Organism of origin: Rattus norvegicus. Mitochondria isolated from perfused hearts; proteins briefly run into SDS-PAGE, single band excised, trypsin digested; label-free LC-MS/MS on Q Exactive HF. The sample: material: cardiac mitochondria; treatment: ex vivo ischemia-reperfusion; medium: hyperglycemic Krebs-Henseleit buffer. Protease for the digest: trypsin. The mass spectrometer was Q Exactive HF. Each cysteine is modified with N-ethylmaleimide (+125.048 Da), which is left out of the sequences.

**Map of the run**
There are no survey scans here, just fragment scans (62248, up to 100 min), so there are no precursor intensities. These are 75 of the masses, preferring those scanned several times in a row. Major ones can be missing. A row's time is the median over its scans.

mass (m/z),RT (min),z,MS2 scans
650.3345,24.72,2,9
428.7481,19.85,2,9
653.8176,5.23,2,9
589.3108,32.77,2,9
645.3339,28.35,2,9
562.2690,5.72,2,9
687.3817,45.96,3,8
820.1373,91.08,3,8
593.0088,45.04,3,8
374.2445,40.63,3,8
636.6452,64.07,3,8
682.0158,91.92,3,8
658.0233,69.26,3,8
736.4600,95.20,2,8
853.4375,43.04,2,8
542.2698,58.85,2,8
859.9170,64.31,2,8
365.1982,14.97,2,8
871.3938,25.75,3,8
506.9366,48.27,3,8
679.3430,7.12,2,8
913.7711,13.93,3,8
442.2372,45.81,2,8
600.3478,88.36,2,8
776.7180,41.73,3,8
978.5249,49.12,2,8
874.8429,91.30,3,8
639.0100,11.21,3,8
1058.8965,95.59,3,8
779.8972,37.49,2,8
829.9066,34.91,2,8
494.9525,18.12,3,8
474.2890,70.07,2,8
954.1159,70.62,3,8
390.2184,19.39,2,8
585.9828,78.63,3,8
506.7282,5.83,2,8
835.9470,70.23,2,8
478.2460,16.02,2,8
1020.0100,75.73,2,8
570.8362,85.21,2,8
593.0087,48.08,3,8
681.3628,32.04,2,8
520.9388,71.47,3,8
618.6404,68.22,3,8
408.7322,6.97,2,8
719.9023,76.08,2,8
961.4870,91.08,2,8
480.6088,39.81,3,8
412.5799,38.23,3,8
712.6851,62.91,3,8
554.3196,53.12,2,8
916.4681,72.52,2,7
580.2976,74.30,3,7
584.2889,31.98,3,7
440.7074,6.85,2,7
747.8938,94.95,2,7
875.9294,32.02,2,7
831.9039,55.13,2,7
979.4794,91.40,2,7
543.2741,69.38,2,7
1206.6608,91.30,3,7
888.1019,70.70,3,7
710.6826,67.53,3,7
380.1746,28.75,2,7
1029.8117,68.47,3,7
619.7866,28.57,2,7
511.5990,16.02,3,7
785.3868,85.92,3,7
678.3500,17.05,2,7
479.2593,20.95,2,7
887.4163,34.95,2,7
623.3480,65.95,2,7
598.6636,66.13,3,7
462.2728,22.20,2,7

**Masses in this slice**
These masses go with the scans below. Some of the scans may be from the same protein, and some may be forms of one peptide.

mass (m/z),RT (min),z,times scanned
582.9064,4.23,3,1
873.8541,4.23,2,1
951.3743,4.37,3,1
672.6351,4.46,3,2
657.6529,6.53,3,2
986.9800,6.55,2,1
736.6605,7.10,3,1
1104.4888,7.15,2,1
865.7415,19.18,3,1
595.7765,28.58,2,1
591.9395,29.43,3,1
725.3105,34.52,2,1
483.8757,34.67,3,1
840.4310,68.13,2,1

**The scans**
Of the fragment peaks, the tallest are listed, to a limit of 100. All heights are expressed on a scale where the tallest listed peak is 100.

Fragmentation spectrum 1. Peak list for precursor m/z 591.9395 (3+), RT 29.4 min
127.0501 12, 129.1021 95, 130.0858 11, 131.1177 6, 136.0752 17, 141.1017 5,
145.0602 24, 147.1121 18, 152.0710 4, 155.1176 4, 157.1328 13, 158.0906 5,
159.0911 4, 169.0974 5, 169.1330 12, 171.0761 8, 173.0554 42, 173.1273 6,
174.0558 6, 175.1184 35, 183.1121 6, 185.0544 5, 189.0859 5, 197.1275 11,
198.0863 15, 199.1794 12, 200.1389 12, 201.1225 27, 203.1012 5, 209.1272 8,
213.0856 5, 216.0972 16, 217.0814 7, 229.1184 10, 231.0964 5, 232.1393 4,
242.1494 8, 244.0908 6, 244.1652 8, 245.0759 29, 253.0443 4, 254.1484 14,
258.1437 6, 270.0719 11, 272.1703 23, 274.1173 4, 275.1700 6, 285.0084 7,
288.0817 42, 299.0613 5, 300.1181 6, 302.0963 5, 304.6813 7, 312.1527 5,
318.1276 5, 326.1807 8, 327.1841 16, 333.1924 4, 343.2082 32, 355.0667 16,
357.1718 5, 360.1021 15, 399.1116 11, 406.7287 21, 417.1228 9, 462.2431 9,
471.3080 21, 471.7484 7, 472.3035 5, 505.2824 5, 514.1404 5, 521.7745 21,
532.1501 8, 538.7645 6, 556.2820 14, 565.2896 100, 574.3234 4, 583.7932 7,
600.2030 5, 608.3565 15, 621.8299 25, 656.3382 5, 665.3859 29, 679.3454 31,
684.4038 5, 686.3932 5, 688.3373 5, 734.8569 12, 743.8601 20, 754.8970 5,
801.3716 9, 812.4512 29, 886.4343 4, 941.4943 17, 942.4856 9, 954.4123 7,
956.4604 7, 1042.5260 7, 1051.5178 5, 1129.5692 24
Proposed sequence: DGDEDISTEFGHKAPR
Probability: 99%
Other candidates: none in contention
Explained peaks:
mz,ion
175.12,y1
272.17,y2
343.21,y3
471.31,y4
608.36,y5
304.68,y5(2+)
665.39,y6
333.19,y6(2+)
812.45,y7
406.73,y7(2+)
941.49,y8
1042.53,y9
521.77,y9(2+)
1129.57,y10
565.29,y10(2+)
621.83,y11(2+)
679.35,y12(2+)
743.86,y13(2+)
801.37,y14(2+)
173.06,b2
288.08,b3
417.12,b4
532.15,b5
158.09,y1-NH3
326.18,y3-NH3
462.24,y8-H2O(2+)
556.28,y10-H2O(2+)
734.86,y13-H2O(2+)
270.07,b3-H2O
399.11,b4-H2O
514.14,b5-H2O
145.06,a2
141.10,internal AP-CO
169.10,internal AP
171.08,internal ST-H2O
173.13,internal IS-CO
183.11,internal IS-H2O
189.09,internal ST
200.14,internal KA
201.12,internal IS
203.10,internal TE-CO
213.09,internal TE-H2O
217.08,internal DE-CO
229.12,internal DI
231.10,internal TE
245.08,internal DE
300.12,internal STE-H2O
302.10,internal GDE
318.13,internal STE
360.10,internal DED

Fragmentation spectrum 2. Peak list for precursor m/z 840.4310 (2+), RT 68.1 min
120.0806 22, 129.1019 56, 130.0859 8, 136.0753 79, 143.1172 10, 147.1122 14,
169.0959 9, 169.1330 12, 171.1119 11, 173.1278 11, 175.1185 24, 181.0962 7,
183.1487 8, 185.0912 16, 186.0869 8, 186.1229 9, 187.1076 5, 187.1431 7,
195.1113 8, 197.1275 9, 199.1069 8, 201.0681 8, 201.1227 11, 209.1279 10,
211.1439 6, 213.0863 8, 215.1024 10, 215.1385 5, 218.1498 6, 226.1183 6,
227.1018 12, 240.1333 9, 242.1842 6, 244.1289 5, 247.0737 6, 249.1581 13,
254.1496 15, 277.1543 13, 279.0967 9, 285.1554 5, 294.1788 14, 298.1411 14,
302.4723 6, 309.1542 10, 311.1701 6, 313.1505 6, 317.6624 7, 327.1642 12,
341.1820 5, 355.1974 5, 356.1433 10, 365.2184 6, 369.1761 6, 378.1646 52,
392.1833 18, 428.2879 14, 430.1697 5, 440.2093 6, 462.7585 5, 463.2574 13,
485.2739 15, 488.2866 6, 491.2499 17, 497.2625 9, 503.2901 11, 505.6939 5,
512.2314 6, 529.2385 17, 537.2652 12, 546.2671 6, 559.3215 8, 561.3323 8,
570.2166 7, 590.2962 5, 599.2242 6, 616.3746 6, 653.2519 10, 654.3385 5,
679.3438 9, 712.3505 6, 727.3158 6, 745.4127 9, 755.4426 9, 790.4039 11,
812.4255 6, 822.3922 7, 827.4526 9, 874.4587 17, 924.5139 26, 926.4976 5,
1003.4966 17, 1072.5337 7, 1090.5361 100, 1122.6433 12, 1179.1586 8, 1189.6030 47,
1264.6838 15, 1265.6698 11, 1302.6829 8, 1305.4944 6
Proposed sequence: VDYLVSEEEINLTR
Probability: 99%
Other candidates: none in contention
Explained peaks:
mz,ion
175.12,y1
503.29,y4
616.37,y5
745.41,y6
874.46,y7
1003.50,y8
1090.54,y9
1189.60,y10
1302.68,y11
215.10,b2
378.16,b3
491.25,b4
485.27,y4-H2O
1072.53,y9-H2O
537.27,y9-NH3(2+)
187.11,a2
392.18,internal DYL
136.08,imm(Y)

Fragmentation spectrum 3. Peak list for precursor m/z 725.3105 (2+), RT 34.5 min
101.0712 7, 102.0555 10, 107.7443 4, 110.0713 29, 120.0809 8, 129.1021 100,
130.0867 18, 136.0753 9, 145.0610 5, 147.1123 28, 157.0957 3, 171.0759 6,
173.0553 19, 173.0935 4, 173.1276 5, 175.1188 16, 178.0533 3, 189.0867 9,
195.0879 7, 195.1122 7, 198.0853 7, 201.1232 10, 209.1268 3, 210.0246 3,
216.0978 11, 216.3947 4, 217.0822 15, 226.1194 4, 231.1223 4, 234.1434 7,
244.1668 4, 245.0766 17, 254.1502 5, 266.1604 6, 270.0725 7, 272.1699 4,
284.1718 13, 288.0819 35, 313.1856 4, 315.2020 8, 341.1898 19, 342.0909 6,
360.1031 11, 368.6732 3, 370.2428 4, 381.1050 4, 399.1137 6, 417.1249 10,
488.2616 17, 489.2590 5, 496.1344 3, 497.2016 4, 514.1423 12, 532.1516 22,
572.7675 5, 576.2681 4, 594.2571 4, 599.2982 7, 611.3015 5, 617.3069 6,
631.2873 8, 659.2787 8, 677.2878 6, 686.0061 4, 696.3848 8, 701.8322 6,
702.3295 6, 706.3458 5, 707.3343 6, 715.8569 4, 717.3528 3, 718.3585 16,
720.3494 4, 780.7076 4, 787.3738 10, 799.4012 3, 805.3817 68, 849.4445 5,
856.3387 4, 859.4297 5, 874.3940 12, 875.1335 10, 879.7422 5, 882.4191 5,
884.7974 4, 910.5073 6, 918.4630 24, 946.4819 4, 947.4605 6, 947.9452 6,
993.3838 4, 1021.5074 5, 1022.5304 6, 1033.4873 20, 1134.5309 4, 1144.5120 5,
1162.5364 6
Relative to scan 1, the neutral mass is about 324.19 Da lighter. Shared peaks include that scan's b2, b3, b4 and b5. Shifted by that mass: scan 1's y4 to 147.11 (y1 here), y5 to 284.17 (y2 here), y6 to 341.19 (y3 here), y7 to 488.26 (y4 here), y8 to 617.31 (y5 here).
Proposed sequence: DGDEDISTEFGHK
Probability: 99%
Other candidates: none in contention
Explained peaks:
mz,ion
147.11,y1
284.17,y2
341.19,y3
488.26,y4
617.31,y5
718.36,y6
805.38,y7
918.46,y8
1033.49,y9
1162.54,y10
173.06,b2
288.08,b3
417.12,b4
532.15,b5
129.10,y1-H2O
130.09,y1-NH3
266.16,y2-H2O
599.30,y5-H2O
787.37,y7-H2O
1144.51,y10-H2O
572.77,y10-H2O(2+)
659.28,y12-NH3(2+)
270.07,b3-H2O
399.11,b4-H2O
514.14,b5-H2O
145.06,a2
171.08,internal ST-H2O
173.13,internal IS-CO
189.09,internal ST
195.09,internal GH
201.12,internal IS
217.08,internal DE-CO
245.08,internal DE
342.09,internal DED-H2O
360.10,internal DED
102.06,imm(E)
110.07,imm(H)
120.08,imm(F)

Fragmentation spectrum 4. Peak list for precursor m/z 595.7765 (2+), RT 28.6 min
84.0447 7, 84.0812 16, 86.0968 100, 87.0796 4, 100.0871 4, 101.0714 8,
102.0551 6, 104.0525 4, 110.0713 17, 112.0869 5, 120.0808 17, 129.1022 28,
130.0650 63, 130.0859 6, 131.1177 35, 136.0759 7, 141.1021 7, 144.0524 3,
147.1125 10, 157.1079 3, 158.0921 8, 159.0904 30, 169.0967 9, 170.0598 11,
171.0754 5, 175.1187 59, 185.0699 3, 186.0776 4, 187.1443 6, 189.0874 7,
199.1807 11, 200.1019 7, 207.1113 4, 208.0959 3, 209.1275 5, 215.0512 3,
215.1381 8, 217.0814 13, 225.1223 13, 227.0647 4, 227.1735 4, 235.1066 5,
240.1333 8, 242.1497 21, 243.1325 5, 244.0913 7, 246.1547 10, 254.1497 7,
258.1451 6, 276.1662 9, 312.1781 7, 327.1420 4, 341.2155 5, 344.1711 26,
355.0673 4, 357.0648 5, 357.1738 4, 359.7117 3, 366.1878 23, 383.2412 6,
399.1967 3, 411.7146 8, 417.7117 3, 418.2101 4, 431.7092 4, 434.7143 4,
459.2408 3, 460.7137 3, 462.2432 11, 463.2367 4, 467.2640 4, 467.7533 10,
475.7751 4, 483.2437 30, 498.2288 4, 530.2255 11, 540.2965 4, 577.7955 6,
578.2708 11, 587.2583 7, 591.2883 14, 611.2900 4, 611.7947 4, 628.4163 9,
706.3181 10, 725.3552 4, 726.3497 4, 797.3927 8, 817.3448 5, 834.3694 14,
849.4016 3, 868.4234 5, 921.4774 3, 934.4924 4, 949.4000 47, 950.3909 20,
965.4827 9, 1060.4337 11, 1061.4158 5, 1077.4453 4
Proposed sequence: LQDQDEWTR
Probability: 99%
Other candidates: none in contention
Explained peaks:
mz,ion
175.12,y1
276.17,y2
462.24,y3
591.29,y4
706.32,y5
834.37,y6
949.40,y7
1077.45,y8
242.15,b2
357.17,b3
157.11,y1-H2O
158.09,y1-NH3
817.34,y6-NH3
1060.43,y8-NH3
530.23,y8-H2O(2+)
225.12,b2-NH3
587.26,parent-NH3(2+)
84.04,imm(E-H2O)
86.10,imm(L/I)
101.07,imm(Q)
102.06,imm(E)
112.09,imm(R-NH3)
159.09,imm(W)

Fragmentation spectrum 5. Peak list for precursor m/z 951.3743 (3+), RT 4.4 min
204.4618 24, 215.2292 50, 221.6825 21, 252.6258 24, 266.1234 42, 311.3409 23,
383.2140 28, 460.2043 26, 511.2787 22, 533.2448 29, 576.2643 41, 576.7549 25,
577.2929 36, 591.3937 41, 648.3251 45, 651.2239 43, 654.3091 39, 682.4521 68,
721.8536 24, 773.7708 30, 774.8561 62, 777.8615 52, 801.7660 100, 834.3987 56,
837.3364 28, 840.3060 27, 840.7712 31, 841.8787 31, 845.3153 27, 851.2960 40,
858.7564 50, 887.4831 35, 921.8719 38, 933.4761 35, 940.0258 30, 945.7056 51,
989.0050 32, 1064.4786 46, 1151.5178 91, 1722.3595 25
Proposed sequence: HQGHHDEDDDDEDGVSTEGEHQAHR
Probability: 90%
Other candidates: none in contention
Explained peaks:
mz,ion
383.21,y3
511.28,y4
648.33,y5
834.40,y7
1064.48,y9
1151.52,y10
576.26,y10(2+)
654.31,y12(2+)
266.12,b2
460.20,b4
651.22,b11(2+)
801.77,b14(2+)
851.30,b15(2+)
945.71,parent-NH3(3+)

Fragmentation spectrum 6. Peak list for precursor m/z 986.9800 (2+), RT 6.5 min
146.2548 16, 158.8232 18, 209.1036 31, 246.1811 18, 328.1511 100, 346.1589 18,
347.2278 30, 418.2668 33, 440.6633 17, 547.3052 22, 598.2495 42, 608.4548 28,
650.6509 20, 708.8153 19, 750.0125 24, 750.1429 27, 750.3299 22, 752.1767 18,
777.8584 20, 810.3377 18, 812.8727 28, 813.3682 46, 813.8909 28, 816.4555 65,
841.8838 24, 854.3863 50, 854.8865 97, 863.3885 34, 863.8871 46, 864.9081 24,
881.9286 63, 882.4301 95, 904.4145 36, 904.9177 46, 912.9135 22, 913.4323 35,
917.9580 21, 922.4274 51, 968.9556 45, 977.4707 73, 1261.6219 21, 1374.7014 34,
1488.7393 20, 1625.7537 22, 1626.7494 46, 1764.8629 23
Proposed sequence: HAHHDLGRENQEEATVK picked at isotope +2
Probability: 95%
Other candidates: none in contention
Explained peaks:
mz,ion
246.18,y2
347.23,y3
418.27,y4
547.31,y5
1488.74,y13
881.93,y15(2+)
209.10,b2
346.16,b3
598.25,b5
812.87,b14(2+)
863.39,b15(2+)
912.91,b16(2+)
328.15,b3-H2O
750.33,b7-H2O
854.39,b15-H2O(2+)
854.89,b15-NH3(2+)
904.41,b16-NH3(2+)
977.47,parent-NH3(2+)
813.37,b14(2+) iso1
863.89,b15(2+) iso1
882.43,y15(2+) iso1
904.92,b16-NH3(2+) iso1

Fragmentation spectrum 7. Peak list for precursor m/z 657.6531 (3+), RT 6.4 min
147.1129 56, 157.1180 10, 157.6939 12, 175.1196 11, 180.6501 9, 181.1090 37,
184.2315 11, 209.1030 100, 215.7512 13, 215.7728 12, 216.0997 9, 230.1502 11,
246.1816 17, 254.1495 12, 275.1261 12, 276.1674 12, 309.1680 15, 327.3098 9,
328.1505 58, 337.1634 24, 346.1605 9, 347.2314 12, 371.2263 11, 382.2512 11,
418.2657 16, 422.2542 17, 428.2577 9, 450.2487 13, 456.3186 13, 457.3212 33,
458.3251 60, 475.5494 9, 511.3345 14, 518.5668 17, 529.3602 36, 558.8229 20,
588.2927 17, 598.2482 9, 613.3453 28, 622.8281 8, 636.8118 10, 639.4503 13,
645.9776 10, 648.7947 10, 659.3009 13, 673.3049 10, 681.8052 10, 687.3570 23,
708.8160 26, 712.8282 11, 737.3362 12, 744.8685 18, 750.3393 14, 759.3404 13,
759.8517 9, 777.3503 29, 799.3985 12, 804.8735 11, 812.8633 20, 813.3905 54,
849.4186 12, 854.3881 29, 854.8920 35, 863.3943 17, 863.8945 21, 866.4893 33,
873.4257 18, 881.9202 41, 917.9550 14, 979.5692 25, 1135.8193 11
Proposed sequence: HAHHDLGRENQEEATVK
Probability: 99%
Other candidates: none in contention
Explained peaks:
mz,ion
147.11,y1
246.18,y2
347.23,y3
418.27,y4
687.36,y12(2+)
744.87,y13(2+)
813.39,y14(2+)
881.92,y15(2+)
209.10,b2
346.16,b3
598.25,b5
712.83,b12(2+)
777.35,b13(2+)
812.86,b14(2+)
863.39,b15(2+)
804.87,y14-NH3(2+)
873.43,y15-NH3(2+)
328.15,b3-H2O
750.34,b7-H2O
854.39,b15-H2O(2+)
181.11,a2
275.13,internal HH
854.89,b15-H2O(2+) iso1
863.89,b15(2+) iso1

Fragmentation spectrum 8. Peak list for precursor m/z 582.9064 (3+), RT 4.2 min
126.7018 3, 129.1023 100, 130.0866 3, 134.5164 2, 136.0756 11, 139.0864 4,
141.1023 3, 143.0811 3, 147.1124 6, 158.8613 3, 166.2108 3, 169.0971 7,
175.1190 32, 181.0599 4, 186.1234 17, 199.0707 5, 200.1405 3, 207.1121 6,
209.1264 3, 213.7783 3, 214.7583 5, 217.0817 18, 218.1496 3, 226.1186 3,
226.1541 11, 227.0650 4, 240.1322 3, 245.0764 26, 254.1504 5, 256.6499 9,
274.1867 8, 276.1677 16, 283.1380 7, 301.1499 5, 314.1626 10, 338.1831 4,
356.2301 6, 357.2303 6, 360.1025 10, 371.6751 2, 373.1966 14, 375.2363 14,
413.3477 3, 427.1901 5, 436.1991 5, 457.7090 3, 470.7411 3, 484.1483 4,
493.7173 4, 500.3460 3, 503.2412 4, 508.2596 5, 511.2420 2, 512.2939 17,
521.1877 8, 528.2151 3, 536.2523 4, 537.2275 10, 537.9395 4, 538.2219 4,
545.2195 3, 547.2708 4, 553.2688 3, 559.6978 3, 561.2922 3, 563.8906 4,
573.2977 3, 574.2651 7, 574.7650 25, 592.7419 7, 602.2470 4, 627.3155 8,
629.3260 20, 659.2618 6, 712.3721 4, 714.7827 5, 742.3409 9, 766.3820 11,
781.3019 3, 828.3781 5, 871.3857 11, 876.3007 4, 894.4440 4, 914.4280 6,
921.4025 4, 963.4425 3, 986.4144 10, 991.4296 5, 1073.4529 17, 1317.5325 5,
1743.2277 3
Proposed sequence: GKDEDESDEDDHVTR
Probability: 99%
Other candidates: none in contention
Explained peaks:
mz,ion
175.12,y1
276.17,y2
375.24,y3
512.29,y4
256.65,y4(2+)
627.32,y5
314.16,y5(2+)
742.34,y6
371.68,y6(2+)
871.39,y7
436.20,y7(2+)
986.41,y8
493.72,y8(2+)
1073.45,y9
537.23,y9(2+)
1317.53,y11
659.26,y11(2+)
781.30,y13(2+)
186.12,b2
301.15,b3
545.22,b5
357.23,y3-H2O
427.19,y7-H2O(2+)
528.22,y9-H2O(2+)
592.74,y10-H2O(2+)
714.78,y12-H2O(2+)
169.10,b2-NH3
283.14,b3-H2O
338.18,internal HVT
360.10,internal DED

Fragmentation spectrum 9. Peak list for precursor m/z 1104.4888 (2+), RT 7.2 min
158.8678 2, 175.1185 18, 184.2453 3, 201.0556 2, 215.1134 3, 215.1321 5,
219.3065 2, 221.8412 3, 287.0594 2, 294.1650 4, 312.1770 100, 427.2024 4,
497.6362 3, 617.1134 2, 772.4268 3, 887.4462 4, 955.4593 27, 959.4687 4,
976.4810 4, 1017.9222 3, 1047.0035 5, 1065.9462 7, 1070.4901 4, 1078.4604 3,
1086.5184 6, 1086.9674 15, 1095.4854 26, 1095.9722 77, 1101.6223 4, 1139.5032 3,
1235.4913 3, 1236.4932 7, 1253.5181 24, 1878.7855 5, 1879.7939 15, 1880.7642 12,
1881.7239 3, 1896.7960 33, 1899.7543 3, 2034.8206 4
Proposed sequence: QQSHNREEEDGVVSGEDHR
Probability: 90%
Other candidates: none in contention
Explained peaks:
mz,ion
175.12,y1
312.18,y2
427.20,y3
955.46,y9
1070.49,y10
1253.52,b10
1896.80,b17
294.17,y2-H2O
1235.49,b10-H2O
1236.49,b10-NH3
1878.79,b17-H2O
1879.79,b17-NH3
1095.49,parent-H2O(2+)
1095.97,parent-NH3(2+)

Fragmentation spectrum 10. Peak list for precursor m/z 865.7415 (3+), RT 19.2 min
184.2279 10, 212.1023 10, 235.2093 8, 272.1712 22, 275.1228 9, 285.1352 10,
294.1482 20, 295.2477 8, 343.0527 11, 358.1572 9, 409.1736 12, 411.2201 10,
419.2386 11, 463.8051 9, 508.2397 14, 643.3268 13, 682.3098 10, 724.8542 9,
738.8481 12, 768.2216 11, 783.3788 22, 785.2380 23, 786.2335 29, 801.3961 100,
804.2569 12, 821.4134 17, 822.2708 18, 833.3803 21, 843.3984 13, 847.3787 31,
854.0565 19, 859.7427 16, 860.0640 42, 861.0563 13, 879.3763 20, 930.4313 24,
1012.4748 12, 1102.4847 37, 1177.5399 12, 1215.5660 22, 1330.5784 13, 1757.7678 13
Proposed sequence: QLHGHHKPNSEDLGDSAESHFPR
Probability: 90%
Other candidates: none in contention
Explained peaks:
mz,ion
272.17,y2
419.24,y3
643.33,y5
843.40,y7
930.43,y8
1102.48,y10
1215.57,y11
1330.58,y12
1757.77,y16
879.38,y16(2+)
1177.54,y21(2+)
833.38,b15(2+)
821.41,b7-NH3
411.22,b7-NH3(2+)
682.31,b12-NH3(2+)
738.85,b13-NH3(2+)
859.74,parent-H2O(3+)
860.06,parent-NH3(3+)
212.10,internal PN
275.12,internal HH
285.14,internal HF
358.16,internal EDL

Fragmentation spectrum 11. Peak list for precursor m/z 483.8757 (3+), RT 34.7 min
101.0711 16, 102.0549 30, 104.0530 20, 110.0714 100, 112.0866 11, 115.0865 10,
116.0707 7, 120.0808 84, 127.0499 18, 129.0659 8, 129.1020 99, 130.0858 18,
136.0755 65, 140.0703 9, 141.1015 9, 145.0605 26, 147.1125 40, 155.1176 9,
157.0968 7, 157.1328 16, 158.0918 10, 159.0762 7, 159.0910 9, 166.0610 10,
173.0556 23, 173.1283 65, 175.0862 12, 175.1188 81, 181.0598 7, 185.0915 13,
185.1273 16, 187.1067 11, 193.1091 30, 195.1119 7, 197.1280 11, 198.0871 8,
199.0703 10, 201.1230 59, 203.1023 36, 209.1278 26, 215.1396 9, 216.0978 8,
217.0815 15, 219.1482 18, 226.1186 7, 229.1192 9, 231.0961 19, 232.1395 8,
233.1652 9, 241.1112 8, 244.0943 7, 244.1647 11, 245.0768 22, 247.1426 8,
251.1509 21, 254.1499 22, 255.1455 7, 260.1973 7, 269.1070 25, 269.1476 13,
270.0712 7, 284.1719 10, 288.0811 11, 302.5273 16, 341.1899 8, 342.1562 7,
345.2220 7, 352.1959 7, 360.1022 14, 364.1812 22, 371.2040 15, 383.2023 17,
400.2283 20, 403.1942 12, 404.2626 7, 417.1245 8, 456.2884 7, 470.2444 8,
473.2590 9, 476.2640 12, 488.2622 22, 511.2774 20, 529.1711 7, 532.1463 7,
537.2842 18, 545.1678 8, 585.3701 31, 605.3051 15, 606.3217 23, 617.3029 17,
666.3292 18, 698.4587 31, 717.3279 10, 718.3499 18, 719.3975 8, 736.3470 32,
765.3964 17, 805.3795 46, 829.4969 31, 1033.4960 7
The same neutral mass as scan 3, at another charge and at about the same time. Shared peaks include that scan's y1, y2, y3, y4, y5, y6, y7 and y9.
Proposed sequence: DGDEDISTEFGHK
Probability: 99%
Other candidates: none in contention
Explained peaks:
mz,ion
147.11,y1
284.17,y2
341.19,y3
488.26,y4
617.30,y5
718.35,y6
805.38,y7
403.19,y7(2+)
1033.50,y9
173.06,b2
288.08,b3
417.12,b4
532.15,b5
129.10,y1-H2O
130.09,y1-NH3
270.07,b3-H2O
145.06,a2
342.16,internal FGH
360.10,internal DED
102.05,imm(E)
110.07,imm(H)
120.08,imm(F)
Probably co-isolated: TEMEMGLR [z=2] - y1 175.12, b2 231.10, y3 345.22, y4 476.26, y5 605.31, y6 736.35

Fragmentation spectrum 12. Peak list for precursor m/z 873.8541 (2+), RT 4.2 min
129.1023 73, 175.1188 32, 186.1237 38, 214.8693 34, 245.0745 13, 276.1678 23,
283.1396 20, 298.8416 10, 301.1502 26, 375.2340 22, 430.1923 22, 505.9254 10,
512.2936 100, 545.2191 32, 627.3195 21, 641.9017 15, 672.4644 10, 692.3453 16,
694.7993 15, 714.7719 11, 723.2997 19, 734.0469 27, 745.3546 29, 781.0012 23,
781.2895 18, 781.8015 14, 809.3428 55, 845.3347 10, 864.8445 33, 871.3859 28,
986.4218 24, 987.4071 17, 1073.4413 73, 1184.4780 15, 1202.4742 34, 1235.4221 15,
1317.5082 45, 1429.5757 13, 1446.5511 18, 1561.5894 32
The same neutral mass as scan 8, in a different charge state and at about the same time. Recurring here: that scan's y3, y4, y5, y7, y8, y9, y11 and y13(2+).
Proposed sequence: GKDEDESDEDDHVTR
Probability: 99%
Other candidates: none in contention
Explained peaks:
mz,ion
175.12,y1
276.17,y2
375.23,y3
512.29,y4
627.32,y5
871.39,y7
986.42,y8
1073.44,y9
1202.47,y10
1317.51,y11
1446.55,y12
1561.59,y13
781.29,y13(2+)
845.33,y14(2+)
186.12,b2
301.15,b3
430.19,b4
545.22,b5
1235.42,b11
1184.48,y10-H2O
714.77,y12-H2O(2+)
283.14,b3-H2O
864.84,parent-H2O(2+)
245.07,internal DE

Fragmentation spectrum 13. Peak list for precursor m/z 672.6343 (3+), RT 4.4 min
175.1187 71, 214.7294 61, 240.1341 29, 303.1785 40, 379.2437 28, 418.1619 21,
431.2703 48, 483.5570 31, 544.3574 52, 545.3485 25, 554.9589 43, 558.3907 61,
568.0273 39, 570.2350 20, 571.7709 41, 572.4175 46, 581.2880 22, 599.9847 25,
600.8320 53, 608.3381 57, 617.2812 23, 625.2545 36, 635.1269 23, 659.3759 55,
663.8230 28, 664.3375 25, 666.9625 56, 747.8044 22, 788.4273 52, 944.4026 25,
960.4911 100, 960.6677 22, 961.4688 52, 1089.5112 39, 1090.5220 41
Proposed sequence: KEDDHSSQEGDEDLKQR
Probability: 99%
Other candidates: none in contention
Explained peaks:
mz,ion
175.12,y1
303.18,y2
431.27,y3
544.36,y4
659.38,y5
788.43,y6
960.49,y8
1089.51,y9
944.40,y16(2+)
625.25,b5
240.13,b2-H2O
666.96,parent-NH3(3+)
1090.52,y9 iso1

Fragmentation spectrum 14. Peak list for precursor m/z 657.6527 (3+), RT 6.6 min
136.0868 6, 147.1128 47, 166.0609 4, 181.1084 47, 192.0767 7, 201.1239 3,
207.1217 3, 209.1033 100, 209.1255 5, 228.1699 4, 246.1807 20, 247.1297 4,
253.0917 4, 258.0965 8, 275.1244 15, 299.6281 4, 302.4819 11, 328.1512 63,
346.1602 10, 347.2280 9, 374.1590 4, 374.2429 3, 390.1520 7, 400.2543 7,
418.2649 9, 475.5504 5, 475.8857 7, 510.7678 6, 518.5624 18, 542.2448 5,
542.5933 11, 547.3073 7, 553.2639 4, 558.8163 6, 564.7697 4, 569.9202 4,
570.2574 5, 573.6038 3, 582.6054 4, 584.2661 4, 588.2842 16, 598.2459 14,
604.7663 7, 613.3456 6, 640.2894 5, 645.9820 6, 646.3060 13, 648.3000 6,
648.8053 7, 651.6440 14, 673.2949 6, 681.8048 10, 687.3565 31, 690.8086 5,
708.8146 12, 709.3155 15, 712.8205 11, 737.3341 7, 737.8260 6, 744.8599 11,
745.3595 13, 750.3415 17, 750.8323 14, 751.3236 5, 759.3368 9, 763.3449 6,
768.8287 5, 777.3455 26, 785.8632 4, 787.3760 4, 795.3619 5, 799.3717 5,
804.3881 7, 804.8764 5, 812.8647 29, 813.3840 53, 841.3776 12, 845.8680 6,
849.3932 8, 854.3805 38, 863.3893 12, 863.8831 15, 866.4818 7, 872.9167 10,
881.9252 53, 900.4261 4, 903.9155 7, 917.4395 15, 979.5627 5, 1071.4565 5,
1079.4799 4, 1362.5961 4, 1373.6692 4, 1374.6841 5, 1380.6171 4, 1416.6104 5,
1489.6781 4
The same precursor as scan 7 and at about the same time. Recurring here: scan 7's y1, y2, y3, y4, y12(2+), y13(2+), y14(2+) and y15(2+).
Proposed sequence: HAHHDLGRENQEEATVK
Probability: 99%
Other candidates: none in contention
Explained peaks:
mz,ion
147.11,y1
246.18,y2
347.23,y3
418.26,y4
547.31,y5
687.36,y12(2+)
744.86,y13(2+)
813.38,y14(2+)
881.93,y15(2+)
588.28,y15(3+)
917.44,y16(2+)
209.10,b2
346.16,b3
598.25,b5
299.63,b5(2+)
584.27,b10(2+)
648.30,b11(2+)
712.82,b12(2+)
777.35,b13(2+)
812.86,b14(2+)
863.39,b15(2+)
228.17,y2-H2O
400.25,y4-H2O
201.12,y4-NH3(2+)
787.38,y7-NH3
900.43,y8-H2O
804.39,y14-H2O(2+)
804.88,y14-NH3(2+)
872.92,y15-H2O(2+)
328.15,b3-H2O
750.34,b7-H2O
768.83,b13-NH3(2+)
854.38,b15-H2O(2+)
903.92,b16-H2O(2+)
181.11,a2
651.64,parent-H2O(3+)
247.13,internal HH-CO
253.09,internal HD
275.12,internal HH
390.15,internal HHD
648.81,b11(2+) iso1
745.36,y13(2+) iso1
863.88,b15(2+) iso1

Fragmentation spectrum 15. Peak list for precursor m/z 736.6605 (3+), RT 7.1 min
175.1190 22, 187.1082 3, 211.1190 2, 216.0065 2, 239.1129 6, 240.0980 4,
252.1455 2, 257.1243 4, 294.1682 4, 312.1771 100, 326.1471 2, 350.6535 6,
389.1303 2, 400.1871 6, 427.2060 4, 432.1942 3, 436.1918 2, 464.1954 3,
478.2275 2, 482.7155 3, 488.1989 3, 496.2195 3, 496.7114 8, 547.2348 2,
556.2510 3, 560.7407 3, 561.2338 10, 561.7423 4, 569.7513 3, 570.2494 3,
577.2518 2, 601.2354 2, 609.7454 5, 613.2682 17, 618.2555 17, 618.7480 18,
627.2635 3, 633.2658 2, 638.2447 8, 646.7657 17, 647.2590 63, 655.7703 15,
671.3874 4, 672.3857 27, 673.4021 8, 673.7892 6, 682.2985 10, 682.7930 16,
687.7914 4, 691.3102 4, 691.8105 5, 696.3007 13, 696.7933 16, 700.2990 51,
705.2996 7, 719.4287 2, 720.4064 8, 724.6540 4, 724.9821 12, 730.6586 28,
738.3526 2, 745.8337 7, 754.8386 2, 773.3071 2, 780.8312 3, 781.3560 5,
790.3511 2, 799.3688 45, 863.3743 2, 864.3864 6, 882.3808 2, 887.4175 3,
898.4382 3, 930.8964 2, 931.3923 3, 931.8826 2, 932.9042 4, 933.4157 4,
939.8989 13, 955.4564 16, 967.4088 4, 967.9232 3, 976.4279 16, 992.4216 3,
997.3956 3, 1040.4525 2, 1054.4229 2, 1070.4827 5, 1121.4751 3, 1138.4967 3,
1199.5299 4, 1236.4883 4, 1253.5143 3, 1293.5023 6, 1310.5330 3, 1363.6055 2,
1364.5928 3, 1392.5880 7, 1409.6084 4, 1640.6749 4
The same neutral mass as scan 9, at another charge and at about the same time. The peaks in common include that scan's b10, y1, y2, y3, y9 and y10.
Proposed sequence: QQSHNREEEDGVVSGEDHR
Probability: 99%
Other candidates: none in contention
Explained peaks:
mz,ion
175.12,y1
312.18,y2
427.21,y3
556.25,y4
613.27,y5
700.30,y6
350.65,y6(2+)
799.37,y7
400.19,y7(2+)
898.44,y8
955.46,y9
478.23,y9(2+)
1070.48,y10
1199.53,y11
864.39,y15(2+)
932.90,y16(2+)
976.43,y17(2+)
1040.45,y18(2+)
257.12,b2
1138.50,b9
569.75,b9(2+)
1253.51,b10
627.26,b10(2+)
1310.53,b11
655.77,b11(2+)
1409.61,b12
705.30,b12(2+)
754.84,b13(2+)
294.17,y2-H2O
682.30,y6-H2O
781.36,y7-H2O
967.92,y17-NH3(2+)
239.11,b2-H2O
240.10,b2-NH3
326.15,b3-H2O
577.25,b5-H2O
863.37,b7-NH3
432.19,b7-NH3(2+)
992.42,b8-NH3
496.22,b8-H2O(2+)
496.71,b8-NH3(2+)
560.74,b9-H2O(2+)
561.23,b9-NH3(2+)
1236.49,b10-NH3
618.26,b10-H2O(2+)
618.75,b10-NH3(2+)
1293.50,b11-NH3
646.77,b11-H2O(2+)
647.26,b11-NH3(2+)
1392.59,b12-NH3
696.30,b12-H2O(2+)
696.79,b12-NH3(2+)
745.83,b13-H2O(2+)
882.38,b16-H2O(2+)
939.90,b17-H2O(2+)
730.66,parent-H2O(3+)
187.11,internal VS
389.13,internal SGED
570.25,b9(2+) iso1

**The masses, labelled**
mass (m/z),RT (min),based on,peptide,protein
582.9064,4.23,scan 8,GKDEDESDEDDHVTR,Hrc
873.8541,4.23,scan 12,GKDEDESDEDDHVTR,Hrc
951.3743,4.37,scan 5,HQGHHDEDDDDEDGVSTEGEHQAHR,Hrc
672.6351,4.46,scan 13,KEDDHSSQEGDEDLKQR,Hrc
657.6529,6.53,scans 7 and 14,HAHHDLGRENQEEATVK,Hrc
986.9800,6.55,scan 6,HAHHDLGRENQEEATVK picked at isotope +2,Hrc
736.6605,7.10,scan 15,QQSHNREEEDGVVSGEDHR,Hrc
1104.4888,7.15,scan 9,QQSHNREEEDGVVSGEDHR,Hrc
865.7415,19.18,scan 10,QLHGHHKPNSEDLGDSAESHFPR,Hrc
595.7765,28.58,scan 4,LQDQDEWTR,Hrc
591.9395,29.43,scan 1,DGDEDISTEFGHKAPR,Hrc
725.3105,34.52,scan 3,DGDEDISTEFGHK,Hrc
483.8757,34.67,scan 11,DGDEDISTEFGHK,Hrc
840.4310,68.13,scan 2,VDYLVSEEEINLTR,Synj2bp

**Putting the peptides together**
- Scans 1, 3, 4, 5, 6, 7, 8, 9, 10, 11, 12, 13, 14 and 15: 9 peptides of Histidine-rich calcium binding protein (Hrc, Q80W59). These scans cover residues 116-157, 213-237, 337-351, 436-452, 490-505, 508-516 and 544-560 of its 755 residues.